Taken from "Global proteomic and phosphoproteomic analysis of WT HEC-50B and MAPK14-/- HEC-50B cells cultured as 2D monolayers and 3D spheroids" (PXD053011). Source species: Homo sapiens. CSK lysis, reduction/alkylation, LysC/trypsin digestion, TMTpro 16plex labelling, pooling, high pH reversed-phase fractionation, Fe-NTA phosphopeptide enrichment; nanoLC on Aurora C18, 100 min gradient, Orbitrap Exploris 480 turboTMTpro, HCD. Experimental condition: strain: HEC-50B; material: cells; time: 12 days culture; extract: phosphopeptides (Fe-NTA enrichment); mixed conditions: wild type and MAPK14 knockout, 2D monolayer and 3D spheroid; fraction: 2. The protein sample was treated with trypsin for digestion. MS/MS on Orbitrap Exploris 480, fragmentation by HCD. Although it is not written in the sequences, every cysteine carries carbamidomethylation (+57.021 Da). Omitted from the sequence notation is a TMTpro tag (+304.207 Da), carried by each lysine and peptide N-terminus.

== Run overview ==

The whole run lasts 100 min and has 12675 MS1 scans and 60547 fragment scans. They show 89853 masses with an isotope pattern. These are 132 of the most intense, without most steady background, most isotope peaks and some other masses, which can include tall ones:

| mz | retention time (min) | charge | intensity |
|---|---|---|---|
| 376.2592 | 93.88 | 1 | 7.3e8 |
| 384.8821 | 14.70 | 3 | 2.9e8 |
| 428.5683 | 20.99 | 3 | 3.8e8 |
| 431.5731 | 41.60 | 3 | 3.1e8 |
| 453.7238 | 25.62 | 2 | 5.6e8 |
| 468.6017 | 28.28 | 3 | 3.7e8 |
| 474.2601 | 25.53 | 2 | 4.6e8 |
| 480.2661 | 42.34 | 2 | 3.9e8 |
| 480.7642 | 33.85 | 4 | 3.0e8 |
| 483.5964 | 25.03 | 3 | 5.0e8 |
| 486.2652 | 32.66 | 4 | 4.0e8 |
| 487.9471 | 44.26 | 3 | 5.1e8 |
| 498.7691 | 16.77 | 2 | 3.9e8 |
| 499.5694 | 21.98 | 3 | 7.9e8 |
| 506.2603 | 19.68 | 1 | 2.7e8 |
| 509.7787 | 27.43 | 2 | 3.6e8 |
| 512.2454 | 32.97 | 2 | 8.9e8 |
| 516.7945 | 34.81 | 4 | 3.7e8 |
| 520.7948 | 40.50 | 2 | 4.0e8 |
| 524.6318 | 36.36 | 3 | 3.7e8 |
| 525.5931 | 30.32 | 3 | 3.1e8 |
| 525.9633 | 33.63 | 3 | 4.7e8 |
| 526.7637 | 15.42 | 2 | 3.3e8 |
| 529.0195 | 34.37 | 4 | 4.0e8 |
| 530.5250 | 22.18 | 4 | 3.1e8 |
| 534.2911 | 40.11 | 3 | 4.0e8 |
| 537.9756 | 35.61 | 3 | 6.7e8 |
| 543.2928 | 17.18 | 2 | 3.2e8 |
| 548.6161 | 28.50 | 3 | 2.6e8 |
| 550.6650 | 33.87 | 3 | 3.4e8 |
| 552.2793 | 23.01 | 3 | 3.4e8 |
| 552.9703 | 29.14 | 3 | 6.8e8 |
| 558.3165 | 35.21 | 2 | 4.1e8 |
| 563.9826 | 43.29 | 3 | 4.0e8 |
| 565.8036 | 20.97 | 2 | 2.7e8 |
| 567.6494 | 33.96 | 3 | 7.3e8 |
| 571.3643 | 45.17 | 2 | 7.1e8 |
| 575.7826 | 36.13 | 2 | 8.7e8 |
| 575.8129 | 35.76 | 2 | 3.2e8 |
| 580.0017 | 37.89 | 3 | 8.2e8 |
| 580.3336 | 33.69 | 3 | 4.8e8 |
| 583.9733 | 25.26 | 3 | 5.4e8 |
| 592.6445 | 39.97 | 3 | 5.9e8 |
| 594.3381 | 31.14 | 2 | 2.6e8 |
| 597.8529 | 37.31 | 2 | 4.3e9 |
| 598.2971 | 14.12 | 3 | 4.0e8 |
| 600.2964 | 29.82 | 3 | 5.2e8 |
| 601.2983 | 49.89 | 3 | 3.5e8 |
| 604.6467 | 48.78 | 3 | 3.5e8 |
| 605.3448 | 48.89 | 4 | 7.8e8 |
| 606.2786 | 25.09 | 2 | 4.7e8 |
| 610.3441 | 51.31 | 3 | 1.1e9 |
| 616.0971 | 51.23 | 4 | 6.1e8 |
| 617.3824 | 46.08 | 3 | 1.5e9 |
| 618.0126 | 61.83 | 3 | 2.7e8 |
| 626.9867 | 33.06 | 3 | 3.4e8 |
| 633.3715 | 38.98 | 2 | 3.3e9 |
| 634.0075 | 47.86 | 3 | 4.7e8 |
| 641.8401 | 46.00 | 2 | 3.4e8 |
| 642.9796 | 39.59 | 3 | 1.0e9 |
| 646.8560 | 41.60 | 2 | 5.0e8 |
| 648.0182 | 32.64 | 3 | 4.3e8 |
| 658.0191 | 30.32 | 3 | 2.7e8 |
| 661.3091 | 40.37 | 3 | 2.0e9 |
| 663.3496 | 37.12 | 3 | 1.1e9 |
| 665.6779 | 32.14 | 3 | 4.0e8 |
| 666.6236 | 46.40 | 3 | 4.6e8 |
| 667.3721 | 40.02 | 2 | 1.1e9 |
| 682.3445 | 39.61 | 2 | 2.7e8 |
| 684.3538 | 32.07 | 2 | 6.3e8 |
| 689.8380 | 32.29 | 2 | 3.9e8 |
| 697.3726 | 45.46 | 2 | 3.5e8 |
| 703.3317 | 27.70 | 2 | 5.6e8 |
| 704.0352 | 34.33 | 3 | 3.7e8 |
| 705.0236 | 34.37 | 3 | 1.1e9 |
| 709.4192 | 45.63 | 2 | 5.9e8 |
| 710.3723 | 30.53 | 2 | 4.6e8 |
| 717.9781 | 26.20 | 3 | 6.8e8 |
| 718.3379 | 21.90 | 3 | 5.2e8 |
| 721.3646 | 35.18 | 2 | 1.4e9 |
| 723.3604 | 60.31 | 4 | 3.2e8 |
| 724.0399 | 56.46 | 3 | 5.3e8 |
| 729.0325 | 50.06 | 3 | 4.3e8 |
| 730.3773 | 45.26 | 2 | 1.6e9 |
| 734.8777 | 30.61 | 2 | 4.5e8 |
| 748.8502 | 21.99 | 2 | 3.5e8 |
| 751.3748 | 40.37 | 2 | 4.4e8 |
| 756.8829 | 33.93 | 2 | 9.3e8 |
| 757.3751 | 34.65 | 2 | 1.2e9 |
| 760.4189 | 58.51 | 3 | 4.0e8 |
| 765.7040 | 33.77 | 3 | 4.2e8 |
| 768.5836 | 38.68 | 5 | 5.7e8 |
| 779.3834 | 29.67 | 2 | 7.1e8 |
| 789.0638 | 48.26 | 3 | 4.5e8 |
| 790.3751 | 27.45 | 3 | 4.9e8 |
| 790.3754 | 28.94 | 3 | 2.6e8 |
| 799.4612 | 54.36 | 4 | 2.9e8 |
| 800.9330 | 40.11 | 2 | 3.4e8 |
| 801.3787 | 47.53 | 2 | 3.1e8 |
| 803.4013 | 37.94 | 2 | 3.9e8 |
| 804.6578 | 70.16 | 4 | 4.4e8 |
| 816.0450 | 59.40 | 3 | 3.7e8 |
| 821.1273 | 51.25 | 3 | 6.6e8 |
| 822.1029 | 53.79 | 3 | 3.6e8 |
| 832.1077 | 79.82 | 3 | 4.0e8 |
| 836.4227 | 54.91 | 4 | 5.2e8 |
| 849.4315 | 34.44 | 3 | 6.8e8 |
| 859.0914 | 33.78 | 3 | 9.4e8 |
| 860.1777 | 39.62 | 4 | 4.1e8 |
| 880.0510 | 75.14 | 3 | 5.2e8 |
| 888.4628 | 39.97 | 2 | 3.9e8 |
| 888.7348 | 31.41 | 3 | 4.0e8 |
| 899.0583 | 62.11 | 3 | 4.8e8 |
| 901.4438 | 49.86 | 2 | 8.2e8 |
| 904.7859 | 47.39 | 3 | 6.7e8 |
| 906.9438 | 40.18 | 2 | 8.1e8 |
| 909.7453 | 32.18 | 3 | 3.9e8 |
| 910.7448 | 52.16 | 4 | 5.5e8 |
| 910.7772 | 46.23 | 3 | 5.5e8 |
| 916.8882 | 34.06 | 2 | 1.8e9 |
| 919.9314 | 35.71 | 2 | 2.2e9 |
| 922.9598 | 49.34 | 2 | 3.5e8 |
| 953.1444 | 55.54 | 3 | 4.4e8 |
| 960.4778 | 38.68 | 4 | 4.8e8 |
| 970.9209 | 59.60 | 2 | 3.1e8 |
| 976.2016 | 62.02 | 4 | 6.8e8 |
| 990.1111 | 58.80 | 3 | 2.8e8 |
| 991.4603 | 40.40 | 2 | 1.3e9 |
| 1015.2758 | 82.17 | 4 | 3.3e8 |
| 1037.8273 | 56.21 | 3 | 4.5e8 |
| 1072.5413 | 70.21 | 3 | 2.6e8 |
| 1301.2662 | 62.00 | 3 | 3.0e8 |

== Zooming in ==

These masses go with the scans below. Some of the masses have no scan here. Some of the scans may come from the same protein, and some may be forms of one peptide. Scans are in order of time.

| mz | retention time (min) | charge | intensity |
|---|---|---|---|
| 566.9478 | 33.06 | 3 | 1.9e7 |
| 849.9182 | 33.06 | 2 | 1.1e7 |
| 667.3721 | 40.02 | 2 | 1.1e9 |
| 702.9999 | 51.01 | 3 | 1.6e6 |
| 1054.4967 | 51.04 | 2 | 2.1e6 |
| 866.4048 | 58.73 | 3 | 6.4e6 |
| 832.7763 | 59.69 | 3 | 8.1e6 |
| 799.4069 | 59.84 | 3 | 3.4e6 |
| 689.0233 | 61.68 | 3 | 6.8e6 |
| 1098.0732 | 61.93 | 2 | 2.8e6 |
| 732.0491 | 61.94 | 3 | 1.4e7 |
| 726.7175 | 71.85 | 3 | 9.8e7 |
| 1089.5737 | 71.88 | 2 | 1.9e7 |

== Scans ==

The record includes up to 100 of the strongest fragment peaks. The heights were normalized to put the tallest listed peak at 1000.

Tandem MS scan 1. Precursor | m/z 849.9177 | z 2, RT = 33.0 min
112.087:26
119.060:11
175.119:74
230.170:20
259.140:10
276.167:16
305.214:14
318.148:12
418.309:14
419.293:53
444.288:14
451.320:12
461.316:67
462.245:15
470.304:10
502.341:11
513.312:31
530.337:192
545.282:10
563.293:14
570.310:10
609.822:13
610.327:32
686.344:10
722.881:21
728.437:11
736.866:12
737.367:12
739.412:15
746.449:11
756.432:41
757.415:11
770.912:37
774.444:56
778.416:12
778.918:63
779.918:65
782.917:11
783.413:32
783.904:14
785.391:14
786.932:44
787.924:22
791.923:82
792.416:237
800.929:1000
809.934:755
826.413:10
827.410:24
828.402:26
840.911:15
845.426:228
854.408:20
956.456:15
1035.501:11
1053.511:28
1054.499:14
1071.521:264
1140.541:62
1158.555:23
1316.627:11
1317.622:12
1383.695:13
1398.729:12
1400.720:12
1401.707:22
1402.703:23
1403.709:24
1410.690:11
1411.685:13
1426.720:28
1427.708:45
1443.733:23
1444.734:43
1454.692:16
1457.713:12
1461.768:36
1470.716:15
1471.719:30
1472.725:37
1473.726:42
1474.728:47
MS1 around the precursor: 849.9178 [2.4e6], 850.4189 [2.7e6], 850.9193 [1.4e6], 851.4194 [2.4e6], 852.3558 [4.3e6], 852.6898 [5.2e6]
Matched peaks: 175.119 [y1], 276.167 [y2], 462.245 [y3], 563.293 [y4], 845.426 [y7], 1071.521 [y9], 461.316 [b1], 854.408 [b4], 259.140 [y2-NH3], 545.282 [y4-H2O], 827.410 [y7-H2O], 828.402 [y7-NH3], 956.456 [y8-H2O], 1053.511 [y9-H2O], 1054.499 [y9-NH3], 1140.541 [y10-H3PO4], 530.337 [b2-H3PO4], 756.432 [b4-H3PO4], 570.310 [b8-H3PO4^2], 826.413 [a4], 800.929 [p-H3PO4^2], 840.911 [p-H2O^2], 112.087 [imm R-NH3], 305.214 [cleaved tag]
Match: RS(+79.97)PEPGQTWTR
Estimated confidence: very strong, 99%
Protein: Neuroblast differentiation-associated protein AHNAK (AHNAK, Q09666)

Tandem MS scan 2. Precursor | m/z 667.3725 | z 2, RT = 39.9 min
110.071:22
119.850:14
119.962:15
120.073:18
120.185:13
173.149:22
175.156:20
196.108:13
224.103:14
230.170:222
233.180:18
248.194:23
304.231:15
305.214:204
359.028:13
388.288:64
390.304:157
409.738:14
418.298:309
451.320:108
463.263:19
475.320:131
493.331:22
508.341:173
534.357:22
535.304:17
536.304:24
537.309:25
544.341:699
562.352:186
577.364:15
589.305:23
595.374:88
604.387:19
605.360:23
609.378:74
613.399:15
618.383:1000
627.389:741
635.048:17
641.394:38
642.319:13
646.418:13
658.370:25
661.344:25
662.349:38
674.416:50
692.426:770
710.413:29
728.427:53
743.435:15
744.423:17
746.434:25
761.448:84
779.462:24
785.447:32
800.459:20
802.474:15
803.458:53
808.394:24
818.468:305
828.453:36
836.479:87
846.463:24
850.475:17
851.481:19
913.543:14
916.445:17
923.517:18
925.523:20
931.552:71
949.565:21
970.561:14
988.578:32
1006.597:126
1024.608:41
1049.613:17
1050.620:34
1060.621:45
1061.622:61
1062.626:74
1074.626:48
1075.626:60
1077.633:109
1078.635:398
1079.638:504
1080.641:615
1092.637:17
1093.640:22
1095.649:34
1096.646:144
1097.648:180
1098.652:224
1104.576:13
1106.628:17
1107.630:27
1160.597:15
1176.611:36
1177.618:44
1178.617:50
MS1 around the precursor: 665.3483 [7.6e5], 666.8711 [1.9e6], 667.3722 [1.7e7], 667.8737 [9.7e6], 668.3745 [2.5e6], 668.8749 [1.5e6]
Matched peaks: 451.320 [y1], 508.341 [y2], 595.374 [y3], 692.426 [y4], 916.445 [y6], 418.298 [b1], 475.320 [b2], 642.319 [b3], 577.364 [y3-H2O], 674.416 [y4-H2O], 761.448 [y5-H3PO4], 818.468 [y6-H3PO4], 409.738 [y6-H3PO4^2], 544.341 [b3-H3PO4], 641.394 [b4-H3PO4], 728.427 [b5-H3PO4], 808.394 [b5-H2O], 785.447 [b6-H3PO4], 390.304 [a1], 618.383 [p-H3PO4^2], 658.370 [p-H2O^2], 305.214 [cleaved tag]
Match: LGS(+79.97)PSGK
Estimated confidence: very strong, 99%
Protein: Neuroblast differentiation-associated protein AHNAK (AHNAK, Q09666)

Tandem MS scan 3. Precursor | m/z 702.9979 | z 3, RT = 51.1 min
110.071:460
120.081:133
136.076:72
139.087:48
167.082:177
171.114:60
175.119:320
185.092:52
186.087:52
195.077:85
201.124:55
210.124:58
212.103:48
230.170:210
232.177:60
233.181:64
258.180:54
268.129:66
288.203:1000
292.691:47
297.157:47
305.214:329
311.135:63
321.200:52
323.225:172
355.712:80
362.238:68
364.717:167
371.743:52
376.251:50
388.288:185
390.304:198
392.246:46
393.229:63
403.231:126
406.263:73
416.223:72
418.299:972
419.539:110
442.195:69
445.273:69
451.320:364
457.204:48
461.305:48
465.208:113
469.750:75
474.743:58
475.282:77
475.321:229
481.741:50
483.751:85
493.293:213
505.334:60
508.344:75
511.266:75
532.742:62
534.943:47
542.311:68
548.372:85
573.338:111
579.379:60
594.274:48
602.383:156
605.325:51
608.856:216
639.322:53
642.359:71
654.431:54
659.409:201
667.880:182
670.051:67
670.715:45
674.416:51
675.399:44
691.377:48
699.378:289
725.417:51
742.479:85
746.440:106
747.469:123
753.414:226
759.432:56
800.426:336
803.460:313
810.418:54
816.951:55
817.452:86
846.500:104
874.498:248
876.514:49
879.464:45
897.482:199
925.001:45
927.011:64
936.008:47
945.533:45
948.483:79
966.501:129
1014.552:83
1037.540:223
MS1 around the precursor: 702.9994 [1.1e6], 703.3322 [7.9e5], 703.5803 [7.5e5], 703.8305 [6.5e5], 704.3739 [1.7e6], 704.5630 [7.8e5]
Matched peaks: 175.119 [y1], 288.203 [y2], 403.231 [y3], 573.338 [y5], 418.299 [b1], 602.383 [b3], 659.409 [b4], 746.440 [b5], 803.460 [b6], 874.498 [b7], 945.533 [b8], 642.359 [y6-H3PO4], 699.378 [y7-H3PO4], 800.426 [y8-H3PO4], 897.482 [y9-H3PO4], 532.742 [y10-H3PO4^2], 1014.552 [b9-H3PO4], 390.304 [a1], 846.500 [a7], 457.204 [internal PSGSGA], 305.214 [cleaved tag]
Match: LPSGSGAAS(+79.97)PTGS(+79.97)AVDIR
Estimated confidence: very strong, 98%
Protein: Neuroblast differentiation-associated protein AHNAK (AHNAK, Q09666)

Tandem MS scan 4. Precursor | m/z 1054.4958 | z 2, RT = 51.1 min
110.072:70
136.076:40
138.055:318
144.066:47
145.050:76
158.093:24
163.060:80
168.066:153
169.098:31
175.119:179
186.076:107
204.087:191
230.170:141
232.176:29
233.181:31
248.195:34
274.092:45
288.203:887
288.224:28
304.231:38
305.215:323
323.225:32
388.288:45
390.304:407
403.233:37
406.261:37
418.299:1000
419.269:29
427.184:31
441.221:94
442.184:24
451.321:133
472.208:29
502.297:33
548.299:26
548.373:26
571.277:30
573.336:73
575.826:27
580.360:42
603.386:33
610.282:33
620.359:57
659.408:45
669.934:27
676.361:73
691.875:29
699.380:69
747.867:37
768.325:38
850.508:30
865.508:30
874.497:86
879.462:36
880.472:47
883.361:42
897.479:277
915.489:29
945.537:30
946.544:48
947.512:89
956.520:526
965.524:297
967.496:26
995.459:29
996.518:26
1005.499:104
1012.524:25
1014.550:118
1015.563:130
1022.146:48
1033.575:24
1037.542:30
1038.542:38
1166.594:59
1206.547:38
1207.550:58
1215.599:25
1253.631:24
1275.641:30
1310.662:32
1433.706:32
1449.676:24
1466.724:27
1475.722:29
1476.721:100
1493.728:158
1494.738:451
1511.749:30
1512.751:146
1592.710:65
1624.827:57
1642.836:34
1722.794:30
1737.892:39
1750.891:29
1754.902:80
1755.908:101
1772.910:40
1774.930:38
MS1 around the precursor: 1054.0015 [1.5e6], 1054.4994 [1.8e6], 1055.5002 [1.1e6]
Matched peaks: 175.119 [y1], 288.203 [y2], 403.233 [y3], 502.297 [y4], 573.336 [y5], 995.459 [y9], 418.299 [b1], 659.408 [b4], 874.497 [b7], 945.537 [b8], 158.093 [y1-NH3], 699.380 [y7-H3PO4], 897.479 [y9-H3PO4], 1206.547 [y12-H3PO4], 1014.550 [b9-H3PO4], 390.304 [a1], 305.215 [cleaved tag], 946.544 [b8 isotope], 1207.550 [y12-H3PO4 isotope]
Match: LPSGSGAAS(+79.97)PTGS(+79.97)AVDIR at M+1
Estimated confidence: strong, 90%
Other possibilities: LPSGSGAAS(+79.97)PT(+79.97)GSAVDIR at M+1 [very weak, 5%]
The site of the modification is ambiguous.
Protein: Neuroblast differentiation-associated protein AHNAK (AHNAK, Q09666)

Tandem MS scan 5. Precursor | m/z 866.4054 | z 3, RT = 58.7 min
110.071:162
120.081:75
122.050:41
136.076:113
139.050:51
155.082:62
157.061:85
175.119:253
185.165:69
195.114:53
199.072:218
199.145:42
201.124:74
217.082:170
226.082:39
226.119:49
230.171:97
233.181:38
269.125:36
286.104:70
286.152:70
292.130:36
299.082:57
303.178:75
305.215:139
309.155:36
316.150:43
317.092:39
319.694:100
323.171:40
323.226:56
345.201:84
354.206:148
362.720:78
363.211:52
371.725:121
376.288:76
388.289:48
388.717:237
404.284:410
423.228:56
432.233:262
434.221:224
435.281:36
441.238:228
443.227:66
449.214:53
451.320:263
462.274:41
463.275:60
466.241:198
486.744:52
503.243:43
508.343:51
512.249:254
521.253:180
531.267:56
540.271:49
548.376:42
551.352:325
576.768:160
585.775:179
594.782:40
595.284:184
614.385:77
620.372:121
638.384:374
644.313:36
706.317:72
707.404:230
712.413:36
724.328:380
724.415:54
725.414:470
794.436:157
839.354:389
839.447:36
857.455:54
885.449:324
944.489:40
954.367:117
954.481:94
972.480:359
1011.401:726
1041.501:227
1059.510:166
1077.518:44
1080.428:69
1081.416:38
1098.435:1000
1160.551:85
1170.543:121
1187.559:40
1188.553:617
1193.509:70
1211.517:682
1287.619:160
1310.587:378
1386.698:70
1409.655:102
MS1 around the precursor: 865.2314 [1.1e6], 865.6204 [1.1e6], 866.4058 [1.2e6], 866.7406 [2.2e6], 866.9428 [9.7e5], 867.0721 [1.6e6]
Matched peaks: 175.119 [y1], 303.178 [y2], 466.241 [y3], 595.284 [y4], 724.328 [y5], 839.354 [y6], 1011.401 [y8], 1098.435 [y9], 1211.517 [y10], 1310.587 [y11], 1409.655 [y12], 404.284 [b1], 551.352 [b2], 638.384 [b3], 725.414 [b4], 885.449 [b5], 972.480 [b6], 1059.510 [b7], 1188.553 [b8], 1287.619 [b9], 1386.698 [b10], 286.152 [y2-NH3], 449.214 [y3-NH3], 706.317 [y5-H2O], 1080.428 [y9-H2O], 1081.416 [y9-NH3], 1193.509 [y10-H2O], 620.372 [b3-H2O], 707.404 [b4-H2O], 1041.501 [b7-H2O], 1170.543 [b8-H2O], 376.288 [a1], 857.455 [a5], 944.489 [a6], 1160.551 [a8], 199.072 [internal SE-H2O], 199.145 [internal VV], 201.124 [internal LS], 217.082 [internal SE], 292.130 [internal YQ], 316.150 [internal SEV], 120.081 [imm F], 136.076 [imm Y], 305.215 [cleaved tag]
Match: VFSSCSSEVVLSGDDEEYQR
Estimated confidence: very strong, 99%
Protein: Neuroblast differentiation-associated protein AHNAK (AHNAK, Q09666)

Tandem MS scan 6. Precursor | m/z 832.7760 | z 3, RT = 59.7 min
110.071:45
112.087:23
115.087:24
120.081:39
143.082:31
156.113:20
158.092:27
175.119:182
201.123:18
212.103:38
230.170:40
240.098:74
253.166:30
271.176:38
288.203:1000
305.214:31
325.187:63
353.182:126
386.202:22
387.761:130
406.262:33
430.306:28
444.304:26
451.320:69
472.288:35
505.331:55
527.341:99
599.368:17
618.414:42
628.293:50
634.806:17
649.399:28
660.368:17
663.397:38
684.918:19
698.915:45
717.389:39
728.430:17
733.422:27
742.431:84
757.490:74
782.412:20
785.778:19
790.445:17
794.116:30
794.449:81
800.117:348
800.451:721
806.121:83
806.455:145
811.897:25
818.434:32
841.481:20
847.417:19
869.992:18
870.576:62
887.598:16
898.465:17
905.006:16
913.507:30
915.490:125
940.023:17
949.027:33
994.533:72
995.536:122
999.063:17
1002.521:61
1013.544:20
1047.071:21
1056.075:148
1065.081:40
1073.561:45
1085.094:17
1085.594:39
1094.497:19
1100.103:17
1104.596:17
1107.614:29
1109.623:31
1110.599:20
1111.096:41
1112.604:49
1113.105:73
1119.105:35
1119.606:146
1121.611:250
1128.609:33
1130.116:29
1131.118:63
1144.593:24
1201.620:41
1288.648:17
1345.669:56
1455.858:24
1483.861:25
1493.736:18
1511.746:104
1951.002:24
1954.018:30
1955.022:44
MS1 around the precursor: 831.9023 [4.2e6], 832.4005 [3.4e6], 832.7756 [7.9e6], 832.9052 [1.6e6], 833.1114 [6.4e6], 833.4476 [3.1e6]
Matched peaks: 175.119 [y1], 288.203 [y2], 660.368 [y6], 717.389 [y7], 818.434 [y8], 915.490 [y9], 1002.521 [y10], 1073.561 [y11], 1144.593 [y12], 1201.620 [y13], 1288.648 [y14], 1345.669 [y15], 406.262 [b1], 505.331 [b2], 618.414 [b3], 387.761 [b4^2], 887.598 [b5], 444.304 [b5^2], 158.092 [y1-NH3], 271.176 [y2-NH3], 386.202 [y3-NH3], 898.465 [y9-NH3], 1511.746 [y17-H3PO4], 757.490 [b4-NH3], 870.576 [b5-NH3], 527.341 [b7-H3PO4^2], 599.368 [b9-H3PO4^2], 663.397 [b11-H3PO4^2], 698.915 [b12-H3PO4^2], 1483.861 [b13-H3PO4], 742.431 [b13-H3PO4^2], 782.412 [b13-H2O^2], 841.481 [b15-H3PO4^2], 869.992 [b16-H3PO4^2], 913.507 [b17-H3PO4^2], 949.027 [b18-H3PO4^2], 1056.075 [b20-H3PO4^2], 800.117 [p-H3PO4^3], 115.087 [internal AA-CO], 143.082 [internal AA], 112.087 [imm R-NH3], 305.214 [cleaved tag], 800.451 [p-H3PO4^3 isotope]
Match: TVIRLPS(+79.97)GSGAASPTGSAVDIR
Estimated confidence: very strong, 99%
Protein: Neuroblast differentiation-associated protein AHNAK (AHNAK, Q09666)

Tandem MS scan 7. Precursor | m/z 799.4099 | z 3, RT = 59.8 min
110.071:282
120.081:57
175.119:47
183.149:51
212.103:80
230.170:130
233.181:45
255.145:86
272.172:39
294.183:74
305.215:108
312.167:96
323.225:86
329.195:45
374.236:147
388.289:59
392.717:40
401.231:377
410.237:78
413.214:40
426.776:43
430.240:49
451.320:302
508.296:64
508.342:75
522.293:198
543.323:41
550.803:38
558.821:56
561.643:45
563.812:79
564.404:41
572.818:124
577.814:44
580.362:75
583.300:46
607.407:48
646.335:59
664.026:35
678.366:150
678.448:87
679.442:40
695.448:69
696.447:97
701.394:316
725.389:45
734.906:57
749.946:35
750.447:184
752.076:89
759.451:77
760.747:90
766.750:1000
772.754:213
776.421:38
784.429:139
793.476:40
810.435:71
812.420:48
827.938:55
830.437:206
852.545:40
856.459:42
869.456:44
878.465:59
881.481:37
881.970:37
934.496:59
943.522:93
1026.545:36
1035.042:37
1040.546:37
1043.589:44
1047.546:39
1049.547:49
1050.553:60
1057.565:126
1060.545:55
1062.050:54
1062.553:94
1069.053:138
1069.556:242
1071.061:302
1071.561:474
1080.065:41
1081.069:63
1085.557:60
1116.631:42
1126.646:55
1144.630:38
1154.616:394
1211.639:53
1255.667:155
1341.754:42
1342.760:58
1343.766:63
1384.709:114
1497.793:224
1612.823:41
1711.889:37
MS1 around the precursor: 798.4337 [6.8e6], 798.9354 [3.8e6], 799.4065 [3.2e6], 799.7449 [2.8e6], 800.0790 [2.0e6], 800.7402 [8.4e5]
Matched peaks: 175.119 [y1], 272.172 [y2], 329.195 [y3], 430.240 [y4], 543.323 [y5], 701.394 [y7], 830.437 [y8], 943.522 [y9], 1057.565 [y10], 1154.616 [y11], 577.814 [y11^2], 1255.667 [y12], 1384.709 [y13], 1497.793 [y14], 1612.823 [y15], 1711.889 [y16], 934.496 [y17^2], 255.145 [y2-NH3], 312.167 [y3-NH3], 413.214 [y4-NH3], 812.420 [y8-H2O], 1040.546 [y10-NH3], 294.183 [b3-H3PO4^2], 401.231 [b5-H3PO4^2], 1043.589 [b7-H3PO4], 522.293 [b7-H3PO4^2], 1144.630 [b8-H3PO4], 572.818 [b8-H3PO4^2], 678.366 [b10-H3PO4^2], 734.906 [b11-H3PO4^2], 827.938 [b13-H3PO4^2], 878.465 [b14-H3PO4^2], 766.750 [p-H3PO4^3], 212.103 [internal PN], 305.215 [cleaved tag]
Match: GS(+79.97)RVDIETPNLEGTLTGPR
Estimated confidence: very strong, 98%
Protein: Neuroblast differentiation-associated protein AHNAK (AHNAK, Q09666)

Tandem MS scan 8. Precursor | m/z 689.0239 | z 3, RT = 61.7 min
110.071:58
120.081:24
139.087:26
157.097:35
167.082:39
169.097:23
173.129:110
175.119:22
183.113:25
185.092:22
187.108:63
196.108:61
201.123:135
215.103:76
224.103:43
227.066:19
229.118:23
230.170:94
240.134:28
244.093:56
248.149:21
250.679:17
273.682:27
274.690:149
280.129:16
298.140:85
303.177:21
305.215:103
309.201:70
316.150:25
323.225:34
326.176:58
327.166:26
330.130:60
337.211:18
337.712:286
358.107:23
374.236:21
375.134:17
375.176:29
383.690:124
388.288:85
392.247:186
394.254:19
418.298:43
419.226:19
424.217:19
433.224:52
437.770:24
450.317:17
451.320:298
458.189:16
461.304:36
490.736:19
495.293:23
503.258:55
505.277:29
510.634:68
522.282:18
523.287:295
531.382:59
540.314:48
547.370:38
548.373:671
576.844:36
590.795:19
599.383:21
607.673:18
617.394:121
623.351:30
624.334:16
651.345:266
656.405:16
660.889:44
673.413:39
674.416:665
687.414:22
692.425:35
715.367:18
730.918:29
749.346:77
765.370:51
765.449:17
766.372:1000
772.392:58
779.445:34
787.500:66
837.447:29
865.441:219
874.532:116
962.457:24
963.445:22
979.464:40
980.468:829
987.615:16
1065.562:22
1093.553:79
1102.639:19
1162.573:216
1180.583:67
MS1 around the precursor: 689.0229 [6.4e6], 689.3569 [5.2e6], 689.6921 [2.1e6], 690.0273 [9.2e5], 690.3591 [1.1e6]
Matched peaks: 451.320 [y1], 548.373 [y2], 274.690 [y2^2], 715.367 [y3], 772.392 [y4], 392.247 [b1], 523.287 [b2], 651.345 [b3], 766.372 [b4], 865.441 [b5], 980.468 [b6], 1093.553 [b7], 1180.583 [b8], 617.394 [y3-H3PO4], 309.201 [y3-H3PO4^2], 674.416 [y4-H3PO4], 337.712 [y4-H3PO4^2], 787.500 [y5-H3PO4], 394.254 [y5-H3PO4^2], 874.532 [y6-H3PO4], 437.770 [y6-H3PO4^2], 987.615 [y7-H3PO4], 1102.639 [y8-H3PO4], 505.277 [b2-H2O], 749.346 [b4-NH3], 962.457 [b6-H2O], 963.445 [b6-NH3], 1162.573 [b8-H2O], 495.293 [a2], 623.351 [a3], 837.447 [a5], 1065.562 [a7], 173.129 [internal LS-CO], 183.113 [internal LS-H2O], 187.108 [internal DV-CO], 201.123 [internal LS], 215.103 [internal DV], 229.118 [internal DL], 244.093 [internal QD], 298.140 [internal DLS-H2O], 316.150 [internal DLS], 330.130 [internal DVD], 375.134 [internal MQD], 458.189 [internal QDVD], 305.215 [cleaved tag]
Match: SMQDVDLSLGS(+79.97)PK
Estimated confidence: very strong, 99%
Protein: Neuroblast differentiation-associated protein AHNAK (AHNAK, Q09666)

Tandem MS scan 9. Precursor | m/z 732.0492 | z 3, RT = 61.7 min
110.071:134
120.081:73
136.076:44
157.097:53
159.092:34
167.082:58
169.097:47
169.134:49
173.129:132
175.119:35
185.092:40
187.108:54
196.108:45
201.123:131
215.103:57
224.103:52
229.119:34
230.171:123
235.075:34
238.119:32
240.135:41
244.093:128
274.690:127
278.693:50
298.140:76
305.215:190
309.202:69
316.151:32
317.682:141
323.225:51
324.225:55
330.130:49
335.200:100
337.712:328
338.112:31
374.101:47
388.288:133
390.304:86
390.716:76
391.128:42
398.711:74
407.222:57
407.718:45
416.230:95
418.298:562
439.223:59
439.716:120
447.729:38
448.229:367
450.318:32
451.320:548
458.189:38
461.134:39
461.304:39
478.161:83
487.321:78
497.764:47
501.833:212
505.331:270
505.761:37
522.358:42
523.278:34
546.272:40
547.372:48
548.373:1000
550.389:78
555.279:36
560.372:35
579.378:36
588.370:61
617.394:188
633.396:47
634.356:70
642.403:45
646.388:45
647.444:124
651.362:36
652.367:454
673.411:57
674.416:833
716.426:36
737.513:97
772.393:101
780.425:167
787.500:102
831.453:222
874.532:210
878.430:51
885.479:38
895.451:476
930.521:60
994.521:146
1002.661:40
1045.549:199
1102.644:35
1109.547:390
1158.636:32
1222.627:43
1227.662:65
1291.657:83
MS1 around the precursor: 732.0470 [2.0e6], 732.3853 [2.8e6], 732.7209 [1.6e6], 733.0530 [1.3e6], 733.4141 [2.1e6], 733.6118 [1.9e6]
Relative to scan 8, the neutral mass is about 129.08 Da heavier. Shared peaks include that scan's y1, y2, y2^2 and y4. Shifted by that mass: scan 8's b2 to 652.367 (b3 here), b3 to 780.425 (b4 here), b4 to 895.451 (b5 here), b5 to 994.521 (b6 here), b6 to 1109.547 (b7 here).
Matched peaks: 451.320 [y1], 548.373 [y2], 274.690 [y2^2], 772.393 [y4], 885.479 [y5], 418.298 [b1], 505.331 [b2], 652.367 [b3], 780.425 [b4], 895.451 [b5], 994.521 [b6], 1109.547 [b7], 1222.627 [b8], 617.394 [y3-H3PO4], 309.202 [y3-H3PO4^2], 674.416 [y4-H3PO4], 337.712 [y4-H3PO4^2], 787.500 [y5-H3PO4], 874.532 [y6-H3PO4], 1102.644 [y8-H3PO4], 487.321 [b2-H2O], 588.370 [b3-CH4SO], 634.356 [b3-H2O], 716.426 [b4-CH4SO], 831.453 [b5-CH4SO], 878.430 [b5-NH3], 930.521 [b6-CH4SO], 1045.549 [b7-CH4SO], 1158.636 [b8-CH4SO], 1291.657 [b9-H2O], 390.304 [a1], 173.129 [internal LS-CO], 187.108 [internal DV-CO], 201.123 [internal LS], 215.103 [internal DV], 229.119 [internal DL], 235.075 [internal SM(+15.99)], 244.093 [internal QD], 298.140 [internal DLS-H2O], 316.151 [internal DLS], 330.130 [internal DVD], 338.112 [internal LGS(+79.97)], 391.128 [internal M(+15.99)QD], 458.189 [internal QDVD], 478.161 [internal SM(+15.99)QD], 305.215 [cleaved tag]
Match: ISM(+15.99)QDVDLSLGS(+79.97)PK
Estimated confidence: very strong, 99%
Protein: Neuroblast differentiation-associated protein AHNAK (AHNAK, Q09666)

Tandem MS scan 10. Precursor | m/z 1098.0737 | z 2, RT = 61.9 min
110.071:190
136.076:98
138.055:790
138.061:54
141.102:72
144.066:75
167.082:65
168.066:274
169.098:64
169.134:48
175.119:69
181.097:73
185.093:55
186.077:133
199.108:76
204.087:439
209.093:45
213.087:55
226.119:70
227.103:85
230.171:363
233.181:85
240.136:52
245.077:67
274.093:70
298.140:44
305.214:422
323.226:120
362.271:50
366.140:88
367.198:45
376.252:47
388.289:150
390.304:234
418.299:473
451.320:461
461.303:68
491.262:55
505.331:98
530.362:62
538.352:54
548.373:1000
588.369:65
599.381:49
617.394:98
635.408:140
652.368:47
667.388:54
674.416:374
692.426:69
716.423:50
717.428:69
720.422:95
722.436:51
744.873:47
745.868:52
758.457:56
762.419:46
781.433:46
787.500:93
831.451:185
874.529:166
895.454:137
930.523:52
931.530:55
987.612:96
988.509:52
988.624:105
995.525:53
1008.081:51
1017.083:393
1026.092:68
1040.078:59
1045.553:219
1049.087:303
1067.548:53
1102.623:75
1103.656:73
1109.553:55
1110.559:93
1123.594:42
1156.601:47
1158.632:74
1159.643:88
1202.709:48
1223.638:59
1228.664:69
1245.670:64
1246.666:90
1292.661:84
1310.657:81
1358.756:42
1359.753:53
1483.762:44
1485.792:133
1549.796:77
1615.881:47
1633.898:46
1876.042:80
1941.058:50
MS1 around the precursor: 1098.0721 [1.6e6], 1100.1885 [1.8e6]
Matched peaks: 451.320 [y1], 548.373 [y2], 418.299 [b1], 505.331 [b2], 652.368 [b3], 895.454 [b5], 1109.553 [b7], 530.362 [y2-H2O], 617.394 [y3-H3PO4], 674.416 [y4-H3PO4], 787.500 [y5-H3PO4], 874.529 [y6-H3PO4], 987.612 [y7-H3PO4], 588.369 [b3-CH4SO], 716.423 [b4-CH4SO], 762.419 [b4-H2O], 831.451 [b5-CH4SO], 930.523 [b6-CH4SO], 1045.553 [b7-CH4SO], 1158.632 [b8-CH4SO], 1245.670 [b9-CH4SO], 1358.756 [b10-CH4SO], 390.304 [a1], 305.214 [cleaved tag], 717.428 [b4-CH4SO isotope], 931.530 [b6-CH4SO isotope], 988.624 [y7-H3PO4 isotope], 1110.559 [b7 isotope], 1159.643 [b8-CH4SO isotope], 1246.666 [b9-CH4SO isotope], 1359.753 [b10-CH4SO isotope]
Match: ISM(+15.99)QDVDLSLGS(+79.97)PK at M+1
Estimated confidence: weak, 60%
Other possibilities: ISM(+15.99)QDVDLS(+79.97)LGSPK at M+1 [very weak, 35%]
The site of the modification is ambiguous.
Protein: Neuroblast differentiation-associated protein AHNAK (AHNAK, Q09666)

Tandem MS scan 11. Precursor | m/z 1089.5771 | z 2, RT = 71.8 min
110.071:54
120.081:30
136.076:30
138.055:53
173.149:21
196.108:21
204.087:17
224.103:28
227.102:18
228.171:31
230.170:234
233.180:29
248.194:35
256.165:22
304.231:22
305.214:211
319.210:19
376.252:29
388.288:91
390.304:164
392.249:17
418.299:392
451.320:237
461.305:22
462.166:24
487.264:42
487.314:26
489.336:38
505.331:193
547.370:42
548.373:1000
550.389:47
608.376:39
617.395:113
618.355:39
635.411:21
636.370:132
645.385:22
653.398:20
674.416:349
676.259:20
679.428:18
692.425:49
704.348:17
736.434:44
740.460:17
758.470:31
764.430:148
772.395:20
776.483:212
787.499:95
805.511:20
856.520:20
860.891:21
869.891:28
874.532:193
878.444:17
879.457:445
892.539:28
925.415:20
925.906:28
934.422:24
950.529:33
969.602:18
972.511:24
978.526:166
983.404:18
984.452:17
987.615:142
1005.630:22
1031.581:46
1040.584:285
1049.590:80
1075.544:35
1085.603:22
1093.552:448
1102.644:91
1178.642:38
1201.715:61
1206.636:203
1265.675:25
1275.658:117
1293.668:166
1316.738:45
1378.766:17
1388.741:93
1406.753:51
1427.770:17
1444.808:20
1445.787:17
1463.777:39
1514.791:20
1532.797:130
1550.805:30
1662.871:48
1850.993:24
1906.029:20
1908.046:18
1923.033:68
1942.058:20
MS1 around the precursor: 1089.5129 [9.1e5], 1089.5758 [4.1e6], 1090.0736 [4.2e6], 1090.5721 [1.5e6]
Relative to scan 9, the neutral mass is about 15.99 Da lighter. Recurring here: that scan's b1, b2, y1, y2 and y4. Moved by the same mass: that scan's b3 to 636.370, b4 to 764.430, b5 to 879.457, b6 to 978.526, b7 to 1093.552.
Matched peaks: 451.320 [y1], 548.373 [y2], 772.395 [y4], 972.511 [y6], 1085.603 [y7], 418.299 [b1], 505.331 [b2], 636.370 [b3], 764.430 [b4], 879.457 [b5], 978.526 [b6], 1093.552 [b7], 1206.636 [b8], 1293.668 [b9], 1406.753 [b10], 1463.777 [b11], 617.395 [y3-H3PO4], 674.416 [y4-H3PO4], 787.499 [y5-H3PO4], 874.532 [y6-H3PO4], 987.615 [y7-H3PO4], 1102.644 [y8-H3PO4], 1201.715 [y9-H3PO4], 1316.738 [y10-H3PO4], 1444.808 [y11-H3PO4], 1662.871 [y13-H3PO4], 618.355 [b3-H2O], 1075.544 [b7-H2O], 1275.658 [b9-H2O], 1388.741 [b10-H2O], 1532.797 [b12-H3PO4], 390.304 [a1], 608.376 [a3], 736.434 [a4], 950.529 [a6], 1178.642 [a8], 1265.675 [a9], 1378.766 [a10], 1040.584 [p-H3PO4^2], 462.166 [internal SMQD], 305.214 [cleaved tag]
Match: ISMQDVDLSLGS(+79.97)PK
Estimated confidence: very strong, 99%
Protein: Neuroblast differentiation-associated protein AHNAK (AHNAK, Q09666)

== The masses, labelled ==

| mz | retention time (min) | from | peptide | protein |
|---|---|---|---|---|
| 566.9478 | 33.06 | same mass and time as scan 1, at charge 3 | RS(+79.97)PEPGQTWTR | AHNAK |
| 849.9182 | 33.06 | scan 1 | RS(+79.97)PEPGQTWTR | AHNAK |
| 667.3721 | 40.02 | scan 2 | LGS(+79.97)PSGK | AHNAK |
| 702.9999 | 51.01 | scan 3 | LPSGSGAAS(+79.97)PTGS(+79.97)AVDIR | AHNAK |
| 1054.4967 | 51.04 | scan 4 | LPSGSGAAS(+79.97)PTGS(+79.97)AVDIR at M+1 (site uncertain) | AHNAK |
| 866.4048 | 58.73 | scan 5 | VFSSCSSEVVLSGDDEEYQR | AHNAK |
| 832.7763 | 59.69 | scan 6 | TVIRLPS(+79.97)GSGAASPTGSAVDIR | AHNAK |
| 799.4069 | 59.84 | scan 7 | GS(+79.97)RVDIETPNLEGTLTGPR | AHNAK |
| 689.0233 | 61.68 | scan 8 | SMQDVDLSLGS(+79.97)PK | AHNAK |
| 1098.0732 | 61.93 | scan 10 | ISM(+15.99)QDVDLSLGS(+79.97)PK at M+1 (site uncertain) | AHNAK |
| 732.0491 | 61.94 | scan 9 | ISM(+15.99)QDVDLSLGS(+79.97)PK | AHNAK |
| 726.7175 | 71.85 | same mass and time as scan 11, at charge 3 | ISMQDVDLSLGS(+79.97)PK | AHNAK |
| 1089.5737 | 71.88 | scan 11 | ISMQDVDLSLGS(+79.97)PK | AHNAK |

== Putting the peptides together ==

- Scans 1, 2, 3, 4, 5, 6, 7, 8, 9, 10 and 11: 8 peptides of Neuroblast differentiation-associated protein AHNAK (AHNAK, Q09666). These scans cover residues 92-102, 104-123, 204-225, 500-513 and 538-563 of its 5890 residues.